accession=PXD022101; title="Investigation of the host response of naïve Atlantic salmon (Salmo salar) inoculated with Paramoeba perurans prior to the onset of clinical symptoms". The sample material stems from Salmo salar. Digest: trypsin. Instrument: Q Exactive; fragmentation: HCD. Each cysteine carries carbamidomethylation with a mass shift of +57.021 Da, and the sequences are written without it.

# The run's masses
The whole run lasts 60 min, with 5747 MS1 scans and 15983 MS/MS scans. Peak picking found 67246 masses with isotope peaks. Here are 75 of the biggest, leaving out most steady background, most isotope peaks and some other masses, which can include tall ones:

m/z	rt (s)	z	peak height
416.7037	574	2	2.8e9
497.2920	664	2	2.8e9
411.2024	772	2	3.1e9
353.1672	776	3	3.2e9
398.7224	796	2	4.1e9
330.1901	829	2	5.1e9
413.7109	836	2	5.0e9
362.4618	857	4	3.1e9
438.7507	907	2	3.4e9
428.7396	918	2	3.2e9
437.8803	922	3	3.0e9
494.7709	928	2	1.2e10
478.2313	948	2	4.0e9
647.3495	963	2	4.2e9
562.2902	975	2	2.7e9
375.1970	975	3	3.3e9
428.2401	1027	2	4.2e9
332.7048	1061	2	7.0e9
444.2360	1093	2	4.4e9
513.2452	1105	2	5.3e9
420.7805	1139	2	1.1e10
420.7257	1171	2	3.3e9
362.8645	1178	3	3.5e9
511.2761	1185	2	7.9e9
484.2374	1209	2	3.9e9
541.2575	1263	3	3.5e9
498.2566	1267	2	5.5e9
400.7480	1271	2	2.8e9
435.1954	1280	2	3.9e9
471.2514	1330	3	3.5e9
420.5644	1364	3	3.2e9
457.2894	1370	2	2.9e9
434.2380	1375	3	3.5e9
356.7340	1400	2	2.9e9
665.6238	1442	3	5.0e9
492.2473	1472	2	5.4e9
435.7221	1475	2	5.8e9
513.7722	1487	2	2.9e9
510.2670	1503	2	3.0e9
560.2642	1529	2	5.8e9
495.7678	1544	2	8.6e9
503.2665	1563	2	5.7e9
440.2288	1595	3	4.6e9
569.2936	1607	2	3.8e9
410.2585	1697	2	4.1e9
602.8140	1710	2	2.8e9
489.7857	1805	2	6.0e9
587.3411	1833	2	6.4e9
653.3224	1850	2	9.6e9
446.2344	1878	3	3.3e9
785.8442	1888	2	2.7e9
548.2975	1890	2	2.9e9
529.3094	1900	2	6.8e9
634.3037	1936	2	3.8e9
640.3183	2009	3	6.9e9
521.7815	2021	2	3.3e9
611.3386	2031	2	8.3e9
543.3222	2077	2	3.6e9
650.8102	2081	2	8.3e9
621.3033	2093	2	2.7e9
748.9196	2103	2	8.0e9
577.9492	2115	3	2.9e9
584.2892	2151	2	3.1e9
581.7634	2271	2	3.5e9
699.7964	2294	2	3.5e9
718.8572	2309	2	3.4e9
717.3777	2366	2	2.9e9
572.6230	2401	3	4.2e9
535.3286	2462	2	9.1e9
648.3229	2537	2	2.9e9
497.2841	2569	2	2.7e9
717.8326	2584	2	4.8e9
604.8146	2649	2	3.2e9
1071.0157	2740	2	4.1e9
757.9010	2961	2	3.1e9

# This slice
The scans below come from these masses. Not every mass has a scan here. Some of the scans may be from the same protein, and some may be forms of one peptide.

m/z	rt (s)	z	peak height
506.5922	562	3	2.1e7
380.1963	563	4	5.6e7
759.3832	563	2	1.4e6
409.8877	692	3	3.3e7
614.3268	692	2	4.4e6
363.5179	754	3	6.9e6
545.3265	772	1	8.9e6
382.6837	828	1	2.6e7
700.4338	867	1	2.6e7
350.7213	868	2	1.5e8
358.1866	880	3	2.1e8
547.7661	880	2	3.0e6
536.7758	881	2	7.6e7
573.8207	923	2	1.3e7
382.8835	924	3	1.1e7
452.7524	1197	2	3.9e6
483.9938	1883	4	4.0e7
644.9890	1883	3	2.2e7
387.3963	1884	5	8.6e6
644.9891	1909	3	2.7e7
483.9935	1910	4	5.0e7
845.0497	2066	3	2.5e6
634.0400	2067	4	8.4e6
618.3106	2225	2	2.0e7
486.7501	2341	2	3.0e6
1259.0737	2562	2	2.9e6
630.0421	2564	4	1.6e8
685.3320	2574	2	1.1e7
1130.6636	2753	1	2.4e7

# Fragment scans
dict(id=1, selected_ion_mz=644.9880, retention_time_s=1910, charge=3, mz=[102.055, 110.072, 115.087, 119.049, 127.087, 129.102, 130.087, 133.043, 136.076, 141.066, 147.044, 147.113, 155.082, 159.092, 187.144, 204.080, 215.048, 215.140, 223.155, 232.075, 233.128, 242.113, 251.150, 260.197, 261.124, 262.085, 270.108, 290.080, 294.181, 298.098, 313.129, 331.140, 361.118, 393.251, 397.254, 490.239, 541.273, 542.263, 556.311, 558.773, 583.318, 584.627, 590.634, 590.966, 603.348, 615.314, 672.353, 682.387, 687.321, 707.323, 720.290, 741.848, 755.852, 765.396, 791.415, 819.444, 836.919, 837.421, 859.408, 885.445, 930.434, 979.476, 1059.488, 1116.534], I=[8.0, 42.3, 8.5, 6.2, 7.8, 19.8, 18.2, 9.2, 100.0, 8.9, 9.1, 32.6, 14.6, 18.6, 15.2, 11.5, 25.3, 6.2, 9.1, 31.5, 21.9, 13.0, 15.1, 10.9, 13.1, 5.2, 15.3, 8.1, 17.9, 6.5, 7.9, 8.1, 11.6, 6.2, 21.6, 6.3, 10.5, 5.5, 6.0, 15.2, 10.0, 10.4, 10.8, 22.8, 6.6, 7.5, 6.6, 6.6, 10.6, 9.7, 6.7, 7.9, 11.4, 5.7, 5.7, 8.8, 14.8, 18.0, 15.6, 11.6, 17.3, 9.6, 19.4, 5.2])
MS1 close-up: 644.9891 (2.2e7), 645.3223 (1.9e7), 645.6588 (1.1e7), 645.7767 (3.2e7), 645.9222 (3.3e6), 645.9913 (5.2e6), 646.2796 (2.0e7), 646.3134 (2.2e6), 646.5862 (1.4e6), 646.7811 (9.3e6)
Top hit: YPGSWLLHCHVADHIK (very high, 99%)
Peak labels:
- 147.113: y1
- 260.197: y2
- 397.254: y3
- 583.318: y5
- 682.387: y6
- 819.444: y7
- 979.476: y8
- 490.239: y8^2
- 1116.534: y9
- 558.773: y9^2
- 615.314: y10^2
- 836.919: y14^2
- 885.445: y15^2
- 590.634: y15^3
- 261.124: b2
- 129.102: y1-18
- 130.087: y1-17
- 233.128: a2
- 127.087: PG-28 internal
- 155.082: PG internal
- 223.155: LH-28 internal
- 242.113: PGS internal
- 251.150: LH internal
- 298.098: HC internal
- 313.129: GSW-18 internal
- 331.140: GSW internal
- 541.273: PGSWL internal
- 110.072: H immonium
- 133.043: C(cam) immonium
- 136.076: Y immonium
- 159.092: W immonium
- 590.966: y15^3 isotope
- 837.421: y14^2 isotope
Probably mixed in: ACEAGMDYVFK, charge 2, m/z 645.78; its peaks: b2 232.075, y2 294.181, b3 361.118, y3 393.251, y4 556.311, y8 930.434

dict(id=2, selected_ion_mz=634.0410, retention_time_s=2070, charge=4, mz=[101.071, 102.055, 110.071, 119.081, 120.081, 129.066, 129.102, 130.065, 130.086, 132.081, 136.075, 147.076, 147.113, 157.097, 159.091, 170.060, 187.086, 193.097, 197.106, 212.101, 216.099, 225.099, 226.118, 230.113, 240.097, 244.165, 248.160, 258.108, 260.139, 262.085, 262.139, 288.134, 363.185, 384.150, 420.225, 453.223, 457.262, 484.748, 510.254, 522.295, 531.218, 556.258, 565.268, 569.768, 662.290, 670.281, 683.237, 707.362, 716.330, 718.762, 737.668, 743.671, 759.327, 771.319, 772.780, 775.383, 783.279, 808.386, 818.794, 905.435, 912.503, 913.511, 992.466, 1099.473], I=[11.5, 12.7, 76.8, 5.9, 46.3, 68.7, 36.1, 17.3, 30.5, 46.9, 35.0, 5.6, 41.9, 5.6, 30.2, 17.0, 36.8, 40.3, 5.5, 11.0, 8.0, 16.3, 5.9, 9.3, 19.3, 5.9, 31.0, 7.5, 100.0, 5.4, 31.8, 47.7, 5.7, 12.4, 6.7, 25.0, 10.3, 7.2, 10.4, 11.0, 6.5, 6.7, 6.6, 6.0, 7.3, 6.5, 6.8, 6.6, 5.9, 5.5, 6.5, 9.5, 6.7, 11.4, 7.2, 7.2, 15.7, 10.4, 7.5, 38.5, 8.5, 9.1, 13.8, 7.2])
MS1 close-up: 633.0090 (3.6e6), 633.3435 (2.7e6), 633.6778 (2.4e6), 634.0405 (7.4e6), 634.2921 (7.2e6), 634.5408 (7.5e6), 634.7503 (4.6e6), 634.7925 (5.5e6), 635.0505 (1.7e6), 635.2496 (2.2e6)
Top hit: TWEQEM[+15.9949]YHGLIHSPGNDFIDK (high, 90%)
Peak labels:
- 147.113: y1
- 262.139: y2
- 522.295: y4
- 808.386: y7
- 905.435: y8
- 453.223: y8^2
- 992.466: y9
- 565.268: y10^2
- 775.383: y14^2
- 288.134: b2
- 129.102: y1-18
- 130.086: y1-17
- 556.258: y10-18^2
- 260.139: a2
- 225.099: HS internal
- 230.113: EQ-28 internal
- 240.097: EQ-18 internal
- 258.108: EQ internal
- 384.150: PGND internal
- 531.218: PGNDF internal
- 101.071: Q immonium
- 102.055: E immonium
- 110.071: H immonium
- 120.081: F immonium
- 136.075: Y immonium
- 159.091: W immonium

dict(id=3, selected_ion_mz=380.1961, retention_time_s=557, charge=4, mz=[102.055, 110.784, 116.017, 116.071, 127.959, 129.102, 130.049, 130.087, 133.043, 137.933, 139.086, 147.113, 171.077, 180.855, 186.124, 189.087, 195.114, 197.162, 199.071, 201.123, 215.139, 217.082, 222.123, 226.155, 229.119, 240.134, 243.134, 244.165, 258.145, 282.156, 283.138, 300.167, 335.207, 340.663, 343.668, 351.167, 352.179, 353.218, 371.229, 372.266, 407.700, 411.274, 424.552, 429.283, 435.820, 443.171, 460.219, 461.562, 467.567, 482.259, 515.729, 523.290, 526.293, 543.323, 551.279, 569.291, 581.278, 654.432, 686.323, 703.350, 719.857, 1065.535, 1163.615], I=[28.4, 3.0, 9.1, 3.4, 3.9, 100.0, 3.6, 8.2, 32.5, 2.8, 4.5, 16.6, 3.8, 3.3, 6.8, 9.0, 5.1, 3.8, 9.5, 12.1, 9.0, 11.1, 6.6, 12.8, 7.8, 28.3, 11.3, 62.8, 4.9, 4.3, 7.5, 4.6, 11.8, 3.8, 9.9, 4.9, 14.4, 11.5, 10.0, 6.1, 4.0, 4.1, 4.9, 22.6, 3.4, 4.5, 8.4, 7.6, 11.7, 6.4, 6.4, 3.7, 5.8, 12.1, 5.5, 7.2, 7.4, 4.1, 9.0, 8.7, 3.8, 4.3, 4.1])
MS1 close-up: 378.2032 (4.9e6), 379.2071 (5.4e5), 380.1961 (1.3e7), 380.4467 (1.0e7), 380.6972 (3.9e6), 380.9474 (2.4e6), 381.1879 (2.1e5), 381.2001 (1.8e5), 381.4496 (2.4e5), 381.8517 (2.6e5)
Top hit: VEKLESECNGKPK (very high, 99%)
Peak labels:
- 147.113: y1
- 244.165: y2
- 372.266: y3
- 429.283: y4
- 543.323: y5
- 703.350: y6
- 352.179: y6^2
- 460.219: y8^2
- 581.278: y10^2
- 229.119: b2
- 686.323: b12^2
- 129.102: y1-18
- 130.087: y1-17
- 226.155: y2-18
- 411.274: y4-18
- 526.293: y5-17
- 343.668: y6-17^2
- 407.700: y7-18^2
- 515.729: y9-18^2
- 201.123: a2
- 300.167: NGK internal
- 353.218: EKL-18 internal
- 371.229: EKL internal
- 102.055: E immonium
- 133.043: C(cam) immonium

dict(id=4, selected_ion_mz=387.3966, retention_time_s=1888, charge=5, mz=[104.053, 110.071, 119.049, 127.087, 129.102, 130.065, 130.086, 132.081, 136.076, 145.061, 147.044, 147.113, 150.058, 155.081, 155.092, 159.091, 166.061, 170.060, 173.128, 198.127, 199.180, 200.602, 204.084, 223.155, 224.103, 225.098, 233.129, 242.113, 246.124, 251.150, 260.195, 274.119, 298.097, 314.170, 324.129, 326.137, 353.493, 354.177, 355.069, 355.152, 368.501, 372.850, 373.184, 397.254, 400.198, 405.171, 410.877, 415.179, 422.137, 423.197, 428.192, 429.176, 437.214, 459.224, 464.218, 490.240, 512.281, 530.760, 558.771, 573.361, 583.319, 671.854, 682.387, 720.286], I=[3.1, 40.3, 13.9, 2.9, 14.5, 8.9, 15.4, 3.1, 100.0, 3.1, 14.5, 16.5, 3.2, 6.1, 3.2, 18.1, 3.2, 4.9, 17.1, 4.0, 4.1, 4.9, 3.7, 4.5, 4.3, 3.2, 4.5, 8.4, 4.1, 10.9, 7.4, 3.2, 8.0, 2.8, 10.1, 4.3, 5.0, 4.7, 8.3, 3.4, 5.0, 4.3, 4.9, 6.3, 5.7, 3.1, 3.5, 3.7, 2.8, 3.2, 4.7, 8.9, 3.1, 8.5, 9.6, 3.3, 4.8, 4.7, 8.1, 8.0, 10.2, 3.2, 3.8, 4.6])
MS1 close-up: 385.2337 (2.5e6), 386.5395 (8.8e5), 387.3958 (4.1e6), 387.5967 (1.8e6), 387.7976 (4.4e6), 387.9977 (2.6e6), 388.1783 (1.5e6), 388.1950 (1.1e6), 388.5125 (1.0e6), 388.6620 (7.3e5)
The same neutral mass as scan 1, at another charge and at about the same time. Recurring here: scan 1's y1, y2, y3, y5, y6, y8^2 and y9^2.
Top hit: YPGSWLLHCHVADHIK (very high, 99%)
Peak labels:
- 147.113: y1
- 260.195: y2
- 397.254: y3
- 512.281: y4
- 583.319: y5
- 682.387: y6
- 490.240: y8^2
- 558.771: y9^2
- 372.850: y9^3
- 671.854: y11^2
- 405.171: b4
- 129.102: y1-18
- 130.086: y1-17
- 233.129: a2
- 127.087: PG-28 internal
- 145.061: GS internal
- 155.081: PG internal
- 223.155: LH-28 internal
- 224.103: PGS-18 internal
- 242.113: PGS internal
- 246.124: SW-28 internal
- 251.150: LH internal
- 274.119: SW internal
- 298.097: HC internal
- 324.129: ADH internal
- 423.197: HVAD internal
- 428.192: PGSW internal
- 437.214: ADHI internal
- 110.071: H immonium
- 136.076: Y immonium
- 159.091: W immonium
- 373.184: y9^3 isotope

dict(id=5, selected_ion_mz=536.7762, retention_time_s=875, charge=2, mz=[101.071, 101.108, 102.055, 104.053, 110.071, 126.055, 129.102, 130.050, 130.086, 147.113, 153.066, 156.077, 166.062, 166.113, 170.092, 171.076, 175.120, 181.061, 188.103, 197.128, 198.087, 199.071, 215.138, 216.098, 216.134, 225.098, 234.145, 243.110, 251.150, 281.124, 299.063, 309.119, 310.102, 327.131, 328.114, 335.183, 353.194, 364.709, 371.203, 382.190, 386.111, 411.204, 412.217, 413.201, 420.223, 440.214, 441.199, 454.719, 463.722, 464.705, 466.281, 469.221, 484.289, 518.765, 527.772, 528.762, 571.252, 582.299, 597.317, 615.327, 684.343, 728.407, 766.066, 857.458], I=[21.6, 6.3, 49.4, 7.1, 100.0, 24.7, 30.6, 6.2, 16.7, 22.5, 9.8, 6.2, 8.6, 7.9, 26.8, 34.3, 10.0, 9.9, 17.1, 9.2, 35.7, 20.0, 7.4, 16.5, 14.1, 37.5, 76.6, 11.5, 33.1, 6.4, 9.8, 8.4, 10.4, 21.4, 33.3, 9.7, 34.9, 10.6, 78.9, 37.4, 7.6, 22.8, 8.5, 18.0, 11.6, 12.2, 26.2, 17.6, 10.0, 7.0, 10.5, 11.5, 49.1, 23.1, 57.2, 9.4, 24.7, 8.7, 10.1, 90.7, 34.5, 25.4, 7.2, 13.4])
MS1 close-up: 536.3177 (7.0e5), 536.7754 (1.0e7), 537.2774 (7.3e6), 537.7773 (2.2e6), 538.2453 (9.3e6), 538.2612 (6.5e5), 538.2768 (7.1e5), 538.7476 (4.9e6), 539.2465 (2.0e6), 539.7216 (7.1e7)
Top hit: QSEIMLHSK (very high, 99%)
Peak labels:
- 147.113: y1
- 234.145: y2
- 371.203: y3
- 484.289: y4
- 615.327: y5
- 728.407: y6
- 364.709: y6^2
- 857.458: y7
- 216.098: b2
- 463.722: b8^2
- 129.102: y1-18
- 130.086: y1-17
- 216.134: y2-18
- 353.194: y3-18
- 466.281: y4-18
- 597.317: y5-18
- 420.223: y7-18^2
- 198.087: b2-18
- 199.071: b2-17
- 327.131: b3-18
- 328.114: b3-17
- 440.214: b4-18
- 441.199: b4-17
- 571.252: b5-18
- 684.343: b6-18
- 411.204: b7-18^2
- 454.719: b8-18^2
- 101.071: a1
- 188.103: a2
- 527.772: precursor-18^2
- 225.098: HS internal
- 251.150: LH internal
- 382.190: MLH internal
- 469.221: MLHS internal
- 101.108: K immonium
- 102.055: E immonium
- 104.053: M immonium
- 110.071: H immonium

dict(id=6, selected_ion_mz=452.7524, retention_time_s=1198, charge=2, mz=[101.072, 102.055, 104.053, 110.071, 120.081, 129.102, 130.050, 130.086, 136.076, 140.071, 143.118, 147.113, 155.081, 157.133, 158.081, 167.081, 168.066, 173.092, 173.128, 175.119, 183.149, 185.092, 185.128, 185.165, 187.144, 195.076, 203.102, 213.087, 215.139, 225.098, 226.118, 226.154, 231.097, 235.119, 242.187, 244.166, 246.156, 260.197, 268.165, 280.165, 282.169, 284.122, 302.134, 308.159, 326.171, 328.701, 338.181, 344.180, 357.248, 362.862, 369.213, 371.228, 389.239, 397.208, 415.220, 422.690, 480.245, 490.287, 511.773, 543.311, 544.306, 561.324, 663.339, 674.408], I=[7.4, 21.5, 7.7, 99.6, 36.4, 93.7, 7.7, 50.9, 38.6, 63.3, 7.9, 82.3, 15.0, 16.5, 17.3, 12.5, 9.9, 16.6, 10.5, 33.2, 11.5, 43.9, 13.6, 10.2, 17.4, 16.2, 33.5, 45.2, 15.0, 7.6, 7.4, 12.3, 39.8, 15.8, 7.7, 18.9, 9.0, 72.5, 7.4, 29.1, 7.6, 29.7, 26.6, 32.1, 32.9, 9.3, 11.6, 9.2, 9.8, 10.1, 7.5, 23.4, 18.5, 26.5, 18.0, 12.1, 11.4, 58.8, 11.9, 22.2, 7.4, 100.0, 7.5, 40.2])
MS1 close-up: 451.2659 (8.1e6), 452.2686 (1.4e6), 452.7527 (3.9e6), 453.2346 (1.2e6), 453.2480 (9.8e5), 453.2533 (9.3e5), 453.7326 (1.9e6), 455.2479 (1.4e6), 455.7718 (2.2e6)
Top hit: ETLATEIK (very high, 99%)
Peak labels:
- 147.113: y1
- 260.197: y2
- 389.239: y3
- 490.287: y4
- 561.324: y5
- 674.408: y6
- 231.097: b2
- 344.180: b3
- 415.220: b4
- 129.102: y1-18
- 130.086: y1-17
- 242.187: y2-18
- 371.228: y3-18
- 543.311: y5-18
- 328.701: y6-18^2
- 213.087: b2-18
- 326.171: b3-18
- 397.208: b4-18
- 102.055: a1
- 203.102: a2
- 155.081: AT-18 internal
- 157.133: LA-28 internal
- 173.092: AT internal
- 185.128: LA internal
- 187.144: TL-28 internal
- 215.139: TL internal
- 284.122: ATE-18 internal
- 302.134: ATE internal

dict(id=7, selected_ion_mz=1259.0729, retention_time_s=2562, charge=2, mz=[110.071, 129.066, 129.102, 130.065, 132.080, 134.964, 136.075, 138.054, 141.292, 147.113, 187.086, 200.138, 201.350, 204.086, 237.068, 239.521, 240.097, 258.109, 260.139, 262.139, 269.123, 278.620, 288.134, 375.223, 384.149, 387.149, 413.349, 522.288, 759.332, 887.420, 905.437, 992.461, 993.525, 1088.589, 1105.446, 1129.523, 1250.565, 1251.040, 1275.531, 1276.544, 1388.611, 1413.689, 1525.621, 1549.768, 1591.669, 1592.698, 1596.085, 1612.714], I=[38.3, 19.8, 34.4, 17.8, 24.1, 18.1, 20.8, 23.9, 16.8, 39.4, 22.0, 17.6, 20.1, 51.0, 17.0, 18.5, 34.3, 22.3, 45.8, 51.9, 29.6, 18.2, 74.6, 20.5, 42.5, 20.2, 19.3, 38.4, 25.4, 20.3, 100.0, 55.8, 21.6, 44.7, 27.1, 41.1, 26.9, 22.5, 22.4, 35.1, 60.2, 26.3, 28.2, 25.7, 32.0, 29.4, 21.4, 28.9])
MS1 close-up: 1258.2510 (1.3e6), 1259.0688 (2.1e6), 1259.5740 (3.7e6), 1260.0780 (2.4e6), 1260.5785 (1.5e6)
Relative to scan 2, this peptide measures about 16.00 Da lighter. The peaks in common include that scan's b2, y1, y2, y4, y8 and y9.
Top hit: TWEQEMYHGLIHSPGNDFIDK (very high, 99%)
Peak labels:
- 147.113: y1
- 262.139: y2
- 375.223: y3
- 522.288: y4
- 905.437: y8
- 992.461: y9
- 1129.523: y10
- 1549.768: y14
- 288.134: b2
- 1105.446: b8
- 1275.531: b10
- 1388.611: b11
- 1612.714: b13
- 129.102: y1-18
- 887.420: y8-18
- 260.139: a2
- 1250.565: precursor-17^2
- 240.097: EQ-18 internal
- 258.109: EQ internal
- 269.123: PGN internal
- 384.149: PGND internal
- 387.149: EQE internal
- 110.071: H immonium
- 136.075: Y immonium
- 1276.544: b10 isotope

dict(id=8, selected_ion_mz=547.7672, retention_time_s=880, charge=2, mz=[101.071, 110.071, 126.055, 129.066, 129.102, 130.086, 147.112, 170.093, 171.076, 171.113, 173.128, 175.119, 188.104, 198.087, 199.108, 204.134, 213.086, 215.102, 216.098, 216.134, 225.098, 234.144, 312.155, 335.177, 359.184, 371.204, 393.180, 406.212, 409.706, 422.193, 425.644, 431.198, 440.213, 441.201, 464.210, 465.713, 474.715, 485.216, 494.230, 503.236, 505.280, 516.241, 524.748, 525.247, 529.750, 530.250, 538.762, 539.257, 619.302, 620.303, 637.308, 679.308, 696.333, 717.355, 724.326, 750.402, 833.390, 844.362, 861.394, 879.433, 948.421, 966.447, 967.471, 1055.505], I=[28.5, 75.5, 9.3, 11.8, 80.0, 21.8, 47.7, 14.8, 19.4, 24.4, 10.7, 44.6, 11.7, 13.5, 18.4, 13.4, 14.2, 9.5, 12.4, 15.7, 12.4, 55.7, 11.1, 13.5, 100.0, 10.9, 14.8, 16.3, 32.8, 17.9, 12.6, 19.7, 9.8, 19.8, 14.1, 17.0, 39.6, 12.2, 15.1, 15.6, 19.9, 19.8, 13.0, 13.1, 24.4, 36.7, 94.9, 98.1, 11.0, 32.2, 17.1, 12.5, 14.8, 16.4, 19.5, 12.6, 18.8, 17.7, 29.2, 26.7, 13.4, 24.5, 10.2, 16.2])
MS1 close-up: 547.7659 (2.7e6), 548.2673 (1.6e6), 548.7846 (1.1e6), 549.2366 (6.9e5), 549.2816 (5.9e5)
Top hit: no peptide assigned

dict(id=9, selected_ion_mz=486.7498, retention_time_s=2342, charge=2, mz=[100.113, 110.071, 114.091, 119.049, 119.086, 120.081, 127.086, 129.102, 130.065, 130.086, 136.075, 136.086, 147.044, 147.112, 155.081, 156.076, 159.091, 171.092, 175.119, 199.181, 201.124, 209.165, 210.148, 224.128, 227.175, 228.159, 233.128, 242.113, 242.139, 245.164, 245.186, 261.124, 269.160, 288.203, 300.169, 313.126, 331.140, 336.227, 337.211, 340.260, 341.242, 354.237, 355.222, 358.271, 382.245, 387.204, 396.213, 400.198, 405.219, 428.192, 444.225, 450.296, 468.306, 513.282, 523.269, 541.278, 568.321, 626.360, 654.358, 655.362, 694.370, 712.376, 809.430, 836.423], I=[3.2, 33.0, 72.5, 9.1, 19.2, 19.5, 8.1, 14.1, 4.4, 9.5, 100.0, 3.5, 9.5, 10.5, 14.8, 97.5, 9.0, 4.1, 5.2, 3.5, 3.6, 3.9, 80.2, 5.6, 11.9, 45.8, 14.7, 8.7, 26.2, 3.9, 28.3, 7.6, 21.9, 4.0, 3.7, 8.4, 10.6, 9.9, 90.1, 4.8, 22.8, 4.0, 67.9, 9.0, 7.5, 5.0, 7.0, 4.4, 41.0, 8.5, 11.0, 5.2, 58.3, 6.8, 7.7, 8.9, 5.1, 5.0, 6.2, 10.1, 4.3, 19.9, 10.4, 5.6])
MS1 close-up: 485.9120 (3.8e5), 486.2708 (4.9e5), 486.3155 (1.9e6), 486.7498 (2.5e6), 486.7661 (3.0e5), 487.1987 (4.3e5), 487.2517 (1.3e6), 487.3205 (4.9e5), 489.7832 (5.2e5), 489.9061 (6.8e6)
Compared with scan 1, the neutral mass is about 960.46 Da lighter. Recurring here: that scan's b2. Moved by the same mass, divided by the ion's charge: scan 1's y9 to 156.076 (y1 here), y15^2 to 405.219 (y7^2 here).
Top hit: YPGSWLLH (very high, 99%)
Peak labels:
- 156.076: y1
- 269.160: y2
- 382.245: y3
- 568.321: y4
- 655.362: y5
- 712.376: y6
- 809.430: y7
- 405.219: y7^2
- 261.124: b2
- 694.370: y6-18
- 396.213: y7-18^2
- 233.128: a2
- 242.113: PGS internal
- 331.140: GSW internal
- 387.204: SWL internal
- 428.192: PGSW internal
- 444.225: GSWL internal
- 541.278: PGSWL internal
- 654.358: PGSWLL internal
- 110.071: H immonium
- 136.075: Y immonium
- 159.091: W immonium

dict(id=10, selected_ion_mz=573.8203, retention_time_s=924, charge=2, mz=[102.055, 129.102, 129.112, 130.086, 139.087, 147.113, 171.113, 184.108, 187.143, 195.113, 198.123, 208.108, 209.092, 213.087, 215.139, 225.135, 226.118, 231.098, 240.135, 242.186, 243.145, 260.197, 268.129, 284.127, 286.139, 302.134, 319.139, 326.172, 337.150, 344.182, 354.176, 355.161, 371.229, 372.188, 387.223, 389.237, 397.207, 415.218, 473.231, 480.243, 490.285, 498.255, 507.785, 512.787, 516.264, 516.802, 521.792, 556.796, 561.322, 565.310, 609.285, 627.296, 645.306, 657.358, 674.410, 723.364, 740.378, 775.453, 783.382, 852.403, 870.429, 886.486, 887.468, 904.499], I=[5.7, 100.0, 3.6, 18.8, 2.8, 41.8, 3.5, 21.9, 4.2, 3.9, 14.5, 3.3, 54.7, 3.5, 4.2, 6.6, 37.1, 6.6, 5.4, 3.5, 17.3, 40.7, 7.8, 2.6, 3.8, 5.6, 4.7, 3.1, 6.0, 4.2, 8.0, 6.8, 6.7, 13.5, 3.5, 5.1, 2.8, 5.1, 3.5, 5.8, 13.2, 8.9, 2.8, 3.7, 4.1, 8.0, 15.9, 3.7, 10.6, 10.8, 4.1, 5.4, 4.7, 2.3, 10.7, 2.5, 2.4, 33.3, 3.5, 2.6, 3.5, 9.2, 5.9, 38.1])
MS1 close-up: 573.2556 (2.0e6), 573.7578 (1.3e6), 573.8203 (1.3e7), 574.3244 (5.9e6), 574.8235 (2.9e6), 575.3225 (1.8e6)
Relative to scan 6, the neutral mass is about 242.14 Da heavier. The peaks in common include that scan's y1, y2, y3, y4, y5 and y6. Moved by the same mass: scan 6's b2 to 473.231 (b4 here), b4 to 657.358 (b6 here).
Top hit: NKETLATEIK (very high, 99%)
Peak labels:
- 147.113: y1
- 260.197: y2
- 389.237: y3
- 490.285: y4
- 561.322: y5
- 674.410: y6
- 775.453: y7
- 904.499: y8
- 516.802: y9^2
- 243.145: b2
- 372.188: b3
- 473.231: b4
- 657.358: b6
- 129.102: y1-18
- 130.086: y1-17
- 242.186: y2-18
- 371.229: y3-18
- 886.486: y8-18
- 887.468: y8-17
- 507.785: y9-18^2
- 225.135: b2-18
- 226.118: b2-17
- 354.176: b3-18
- 355.161: b3-17
- 870.429: b8-17
- 565.310: precursor-17^2
- 187.143: TL-28 internal
- 213.087: ET-18 internal
- 215.139: TL internal
- 231.098: ET internal
- 284.127: ATE-18 internal
- 302.134: ATE internal
- 326.172: ETL-18 internal
- 344.182: ETL internal
- 387.223: TLAT internal
- 415.218: ETLA internal
- 102.055: E immonium

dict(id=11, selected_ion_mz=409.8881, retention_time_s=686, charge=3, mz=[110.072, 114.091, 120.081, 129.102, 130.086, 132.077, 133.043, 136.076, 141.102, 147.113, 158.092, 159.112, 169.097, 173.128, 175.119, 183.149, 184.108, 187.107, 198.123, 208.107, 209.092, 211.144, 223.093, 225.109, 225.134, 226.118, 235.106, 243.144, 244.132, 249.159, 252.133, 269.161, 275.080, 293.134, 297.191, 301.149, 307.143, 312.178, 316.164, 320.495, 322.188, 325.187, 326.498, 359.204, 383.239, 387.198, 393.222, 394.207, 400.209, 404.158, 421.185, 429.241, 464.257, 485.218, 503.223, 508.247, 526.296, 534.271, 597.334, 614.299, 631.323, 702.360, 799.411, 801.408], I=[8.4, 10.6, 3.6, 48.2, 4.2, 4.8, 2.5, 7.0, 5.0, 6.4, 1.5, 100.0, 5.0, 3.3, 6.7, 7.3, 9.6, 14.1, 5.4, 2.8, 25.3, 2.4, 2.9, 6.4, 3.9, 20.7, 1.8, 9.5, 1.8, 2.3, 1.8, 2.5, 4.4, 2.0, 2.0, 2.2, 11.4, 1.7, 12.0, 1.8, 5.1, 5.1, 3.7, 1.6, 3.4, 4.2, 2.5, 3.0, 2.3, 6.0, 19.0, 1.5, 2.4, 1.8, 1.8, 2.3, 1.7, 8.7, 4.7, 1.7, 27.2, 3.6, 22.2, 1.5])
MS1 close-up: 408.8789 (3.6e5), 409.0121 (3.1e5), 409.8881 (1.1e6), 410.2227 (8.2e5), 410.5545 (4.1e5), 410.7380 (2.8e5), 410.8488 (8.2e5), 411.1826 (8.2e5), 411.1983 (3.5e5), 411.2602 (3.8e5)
Top hit: SVNKPAPINCK (very high, 99%)
Peak labels:
- 147.113: y1
- 307.143: y2
- 421.185: y3
- 534.271: y4
- 631.323: y5
- 316.164: y5^2
- 702.360: y6
- 799.411: y7
- 400.209: y7^2
- 464.257: y8^2
- 187.107: b2
- 301.149: b3
- 429.241: b4
- 526.296: b5
- 597.334: b6
- 129.102: y1-18
- 130.086: y1-17
- 404.158: y3-17
- 614.299: y5-17
- 169.097: b2-18
- 159.112: a2
- 183.149: PI-28 internal
- 211.144: PI internal
- 243.144: NK internal
- 275.080: NC internal
- 297.191: KPA internal
- 325.187: PIN internal
- 485.218: PINC internal
- 133.043: C(cam) immonium

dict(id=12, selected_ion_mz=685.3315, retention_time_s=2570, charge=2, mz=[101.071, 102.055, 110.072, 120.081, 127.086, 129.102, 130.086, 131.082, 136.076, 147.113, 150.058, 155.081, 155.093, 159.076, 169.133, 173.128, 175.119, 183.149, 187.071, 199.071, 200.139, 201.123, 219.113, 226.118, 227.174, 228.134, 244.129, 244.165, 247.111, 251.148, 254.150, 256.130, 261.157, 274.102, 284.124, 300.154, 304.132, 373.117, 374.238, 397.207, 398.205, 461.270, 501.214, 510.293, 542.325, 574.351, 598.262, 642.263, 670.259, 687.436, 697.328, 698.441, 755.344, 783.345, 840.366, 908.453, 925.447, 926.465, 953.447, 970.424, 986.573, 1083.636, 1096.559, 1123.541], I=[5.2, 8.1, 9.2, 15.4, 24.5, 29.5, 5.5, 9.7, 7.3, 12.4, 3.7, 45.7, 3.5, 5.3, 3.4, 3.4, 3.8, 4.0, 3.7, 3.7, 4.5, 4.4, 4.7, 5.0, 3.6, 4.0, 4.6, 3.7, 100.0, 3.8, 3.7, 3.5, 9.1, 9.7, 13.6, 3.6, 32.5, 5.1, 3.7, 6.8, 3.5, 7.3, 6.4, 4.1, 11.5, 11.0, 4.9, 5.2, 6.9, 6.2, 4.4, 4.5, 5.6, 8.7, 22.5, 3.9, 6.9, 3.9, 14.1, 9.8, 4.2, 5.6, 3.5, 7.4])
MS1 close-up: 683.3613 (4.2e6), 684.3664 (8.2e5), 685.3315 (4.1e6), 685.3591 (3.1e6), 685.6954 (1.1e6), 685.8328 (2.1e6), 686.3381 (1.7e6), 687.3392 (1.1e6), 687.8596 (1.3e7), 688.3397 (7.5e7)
Top hit: SADMQHLGILGPM (very high, 99%)
Peak labels:
- 150.058: y1
- 247.111: y2
- 304.132: y3
- 1096.559: y10
- 159.076: b2
- 274.102: b3
- 670.259: b6
- 783.345: b7
- 840.366: b8
- 953.447: b9
- 1123.541: b11
- 131.082: a2
- 642.263: a6
- 755.344: a7
- 925.447: a9
- 101.071: Q immonium
- 110.072: H immonium

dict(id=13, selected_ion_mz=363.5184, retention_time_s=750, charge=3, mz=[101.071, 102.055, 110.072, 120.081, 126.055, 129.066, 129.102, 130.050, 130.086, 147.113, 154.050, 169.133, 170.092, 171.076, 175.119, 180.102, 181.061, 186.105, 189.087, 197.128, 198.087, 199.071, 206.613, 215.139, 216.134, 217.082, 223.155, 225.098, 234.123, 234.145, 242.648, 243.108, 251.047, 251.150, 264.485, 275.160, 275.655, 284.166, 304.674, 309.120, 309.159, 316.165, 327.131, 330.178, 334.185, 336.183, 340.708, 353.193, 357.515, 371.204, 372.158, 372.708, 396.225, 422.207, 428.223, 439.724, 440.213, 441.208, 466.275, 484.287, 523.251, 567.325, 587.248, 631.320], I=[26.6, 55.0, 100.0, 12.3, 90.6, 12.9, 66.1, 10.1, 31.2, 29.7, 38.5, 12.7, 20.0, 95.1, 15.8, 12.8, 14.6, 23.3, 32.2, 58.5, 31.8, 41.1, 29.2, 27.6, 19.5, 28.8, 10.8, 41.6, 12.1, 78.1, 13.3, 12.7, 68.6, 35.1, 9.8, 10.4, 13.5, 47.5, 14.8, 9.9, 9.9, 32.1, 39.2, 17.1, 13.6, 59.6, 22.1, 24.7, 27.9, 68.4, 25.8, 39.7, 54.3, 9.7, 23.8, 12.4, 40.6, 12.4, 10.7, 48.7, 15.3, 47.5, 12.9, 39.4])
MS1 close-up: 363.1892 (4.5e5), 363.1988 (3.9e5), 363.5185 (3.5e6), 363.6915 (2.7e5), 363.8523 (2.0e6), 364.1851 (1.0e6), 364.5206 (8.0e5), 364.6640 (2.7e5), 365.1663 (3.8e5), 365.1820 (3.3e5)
Compared with scan 5, this peptide measures about 16.00 Da heavier. The peaks in common include that scan's y1, y2, y3 and y4. Shifted by that mass, divided by the ion's charge: that scan's y5 to 631.320, y6^2 to 372.708.
Top hit: QSEIM[+15.9949]LHSK (very high, 99%)
Peak labels:
- 147.113: y1
- 234.145: y2
- 371.204: y3
- 186.105: y3^2
- 484.287: y4
- 242.648: y4^2
- 631.320: y5
- 316.165: y5^2
- 372.708: y6^2
- 129.102: y1-18
- 130.086: y1-17
- 216.134: y2-18
- 353.193: y3-18
- 466.275: y4-18
- 567.325: y5-64
- 284.166: y5-64^2
- 340.708: y6-64^2
- 428.223: y7-18^2
- 198.087: b2-18
- 199.071: b2-17
- 327.131: b3-18
- 440.213: b4-18
- 587.248: b5-18
- 101.071: a1
- 357.515: precursor-18^3
- 102.055: E immonium
- 110.072: H immonium

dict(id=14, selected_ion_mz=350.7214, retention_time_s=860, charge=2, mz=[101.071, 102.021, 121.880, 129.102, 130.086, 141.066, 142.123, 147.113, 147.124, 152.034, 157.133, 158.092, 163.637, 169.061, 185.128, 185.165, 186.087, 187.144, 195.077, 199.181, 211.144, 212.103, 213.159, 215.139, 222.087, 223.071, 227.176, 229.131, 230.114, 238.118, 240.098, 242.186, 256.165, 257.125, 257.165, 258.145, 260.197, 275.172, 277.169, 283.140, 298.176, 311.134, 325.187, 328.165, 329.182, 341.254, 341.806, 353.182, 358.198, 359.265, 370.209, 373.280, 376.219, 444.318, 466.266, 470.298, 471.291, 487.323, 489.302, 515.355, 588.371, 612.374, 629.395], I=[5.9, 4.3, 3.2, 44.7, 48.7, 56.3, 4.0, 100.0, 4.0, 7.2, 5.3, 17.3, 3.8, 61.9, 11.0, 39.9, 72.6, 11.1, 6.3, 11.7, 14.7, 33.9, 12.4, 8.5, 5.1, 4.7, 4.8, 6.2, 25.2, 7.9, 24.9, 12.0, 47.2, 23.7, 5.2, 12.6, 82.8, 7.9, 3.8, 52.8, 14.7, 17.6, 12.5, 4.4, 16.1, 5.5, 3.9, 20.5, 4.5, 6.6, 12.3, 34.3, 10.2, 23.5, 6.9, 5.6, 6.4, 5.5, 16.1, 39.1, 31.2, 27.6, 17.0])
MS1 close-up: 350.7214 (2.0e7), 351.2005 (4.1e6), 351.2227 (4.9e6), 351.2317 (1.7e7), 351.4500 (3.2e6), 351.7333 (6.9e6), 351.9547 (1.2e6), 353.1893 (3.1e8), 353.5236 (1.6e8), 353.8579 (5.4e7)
Top hit: ANAALLK (very high, 99%)
Peak labels:
- 147.113: y1
- 260.197: y2
- 373.280: y3
- 444.318: y4
- 515.355: y5
- 629.395: y6
- 186.087: b2
- 257.125: b3
- 328.165: b4
- 129.102: y1-18
- 130.086: y1-17
- 242.186: y2-18
- 612.374: y6-17
- 169.061: b2-17
- 240.098: b3-17
- 311.134: b4-17
- 158.092: a2
- 229.131: a3
- 157.133: AL-28 internal
- 185.128: AL internal
- 199.181: LL-28 internal
- 227.176: LL internal
- 256.165: AAL internal
- 370.209: NAAL internal

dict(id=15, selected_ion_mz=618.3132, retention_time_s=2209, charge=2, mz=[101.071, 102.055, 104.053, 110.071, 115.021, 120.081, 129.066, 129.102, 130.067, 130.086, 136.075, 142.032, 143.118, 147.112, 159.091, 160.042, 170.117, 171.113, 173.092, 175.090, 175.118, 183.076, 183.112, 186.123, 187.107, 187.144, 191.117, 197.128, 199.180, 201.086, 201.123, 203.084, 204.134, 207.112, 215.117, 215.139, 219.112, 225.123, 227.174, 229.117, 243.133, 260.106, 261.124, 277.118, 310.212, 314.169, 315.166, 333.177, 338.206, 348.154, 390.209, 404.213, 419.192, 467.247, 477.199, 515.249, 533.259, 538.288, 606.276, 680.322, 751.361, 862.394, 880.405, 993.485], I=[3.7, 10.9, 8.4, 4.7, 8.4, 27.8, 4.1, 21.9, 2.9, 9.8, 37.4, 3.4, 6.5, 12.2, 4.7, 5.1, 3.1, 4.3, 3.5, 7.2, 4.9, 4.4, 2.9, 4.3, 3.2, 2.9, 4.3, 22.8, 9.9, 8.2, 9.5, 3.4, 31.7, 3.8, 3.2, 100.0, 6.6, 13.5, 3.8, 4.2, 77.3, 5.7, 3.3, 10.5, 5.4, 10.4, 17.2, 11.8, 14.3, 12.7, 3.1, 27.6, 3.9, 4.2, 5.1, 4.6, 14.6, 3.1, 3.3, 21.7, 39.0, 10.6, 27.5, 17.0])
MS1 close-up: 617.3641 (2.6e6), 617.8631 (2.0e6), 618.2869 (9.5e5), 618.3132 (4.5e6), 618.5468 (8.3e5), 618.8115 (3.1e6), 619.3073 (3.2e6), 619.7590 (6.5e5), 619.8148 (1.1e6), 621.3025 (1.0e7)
Top hit: ELLEAFEAEGK (very high, 99%)
Peak labels:
- 147.112: y1
- 204.134: y2
- 333.177: y3
- 404.213: y4
- 533.259: y5
- 680.322: y6
- 751.361: y7
- 880.405: y8
- 993.485: y9
- 243.133: b2
- 129.102: y1-18
- 130.086: y1-17
- 186.123: y2-18
- 187.107: y2-17
- 315.166: y3-18
- 515.249: y5-18
- 862.394: y8-18
- 225.123: b2-18
- 338.206: b3-18
- 467.247: b4-18
- 538.288: b5-18
- 102.055: a1
- 215.139: a2
- 173.092: EA-28 internal
- 183.076: EA-18 internal
- 191.117: AF-28 internal
- 199.180: LL-28 internal
- 201.086: EA internal
- 219.112: AF internal
- 227.174: LL internal
- 277.118: FE internal
- 314.169: LEA internal
- 348.154: EAF internal
- 419.192: AFEA internal
- 477.199: EAFE internal
- 120.081: F immonium

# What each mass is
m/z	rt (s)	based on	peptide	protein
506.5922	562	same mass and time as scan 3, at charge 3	VEKLESECNGKPK	Cerebellin-2 (A0ABM3CYA5)
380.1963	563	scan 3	VEKLESECNGKPK	Cerebellin-2 (A0ABM3CYA5)
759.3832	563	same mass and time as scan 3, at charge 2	VEKLESECNGKPK	Cerebellin-2 (A0ABM3CYA5)
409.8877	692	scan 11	SVNKPAPINCK	c8a
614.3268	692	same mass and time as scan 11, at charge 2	SVNKPAPINCK	c8a
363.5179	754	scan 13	QSEIM[+15.9949]LHSK	ferroxidase (A0A1S3KL83)
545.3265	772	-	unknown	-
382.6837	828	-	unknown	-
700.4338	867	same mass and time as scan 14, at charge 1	ANAALLK	Cerebellin-2 (A0ABM3CYA5)
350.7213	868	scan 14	ANAALLK	Cerebellin-2 (A0ABM3CYA5)
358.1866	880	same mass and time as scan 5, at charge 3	QSEIMLHSK	ferroxidase (A0A1S3KL83)
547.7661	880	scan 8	unknown	-
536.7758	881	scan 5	QSEIMLHSK	ferroxidase (A0A1S3KL83)
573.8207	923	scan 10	NKETLATEIK	GSTA
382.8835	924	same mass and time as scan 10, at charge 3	NKETLATEIK	GSTA
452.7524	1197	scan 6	ETLATEIK	GSTA
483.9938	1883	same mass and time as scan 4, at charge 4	YPGSWLLHCHVADHIK	ferroxidase (A0A1S3KL83)
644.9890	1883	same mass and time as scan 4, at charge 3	YPGSWLLHCHVADHIK	ferroxidase (A0A1S3KL83)
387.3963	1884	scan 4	YPGSWLLHCHVADHIK	ferroxidase (A0A1S3KL83)
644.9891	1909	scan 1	YPGSWLLHCHVADHIK	ferroxidase (A0A1S3KL83)
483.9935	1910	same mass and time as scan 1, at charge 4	YPGSWLLHCHVADHIK	ferroxidase (A0A1S3KL83)
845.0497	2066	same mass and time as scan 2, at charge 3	TWEQEM[+15.9949]YHGLIHSPGNDFIDK	ferroxidase (A0A1S3KL83)
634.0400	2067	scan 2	TWEQEM[+15.9949]YHGLIHSPGNDFIDK	ferroxidase (A0A1S3KL83)
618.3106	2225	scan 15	ELLEAFEAEGK	chitinase (A0A1S3N6L1)
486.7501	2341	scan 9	YPGSWLLH	ferroxidase (A0A1S3KL83)
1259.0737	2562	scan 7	TWEQEMYHGLIHSPGNDFIDK	ferroxidase (A0A1S3KL83)
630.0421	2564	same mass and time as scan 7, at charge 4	TWEQEMYHGLIHSPGNDFIDK	ferroxidase (A0A1S3KL83)
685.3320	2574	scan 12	SADMQHLGILGPM	ferroxidase (A0A1S3KL83)
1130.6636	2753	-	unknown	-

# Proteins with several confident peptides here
- Scans 1, 2, 4, 5, 7, 9, 12 and 13: 5 peptides of ferroxidase (cp, A0A1S3KL83). These scans cover residues 778-786, 804-824, 853-865 and 1088-1103 of its 1122 residues.
- Scans 3 and 14: 2 peptides of Cerebellin-2 (LOC123727253, A0ABM3CYA5). These scans cover residues 78-90 and 157-163 of its 229 residues.
- Scans 6 and 10: 2 peptides of Glutathione S-transferase A (GSTA, B9EM96). These scans cover residues 136-145 of its 226 residues.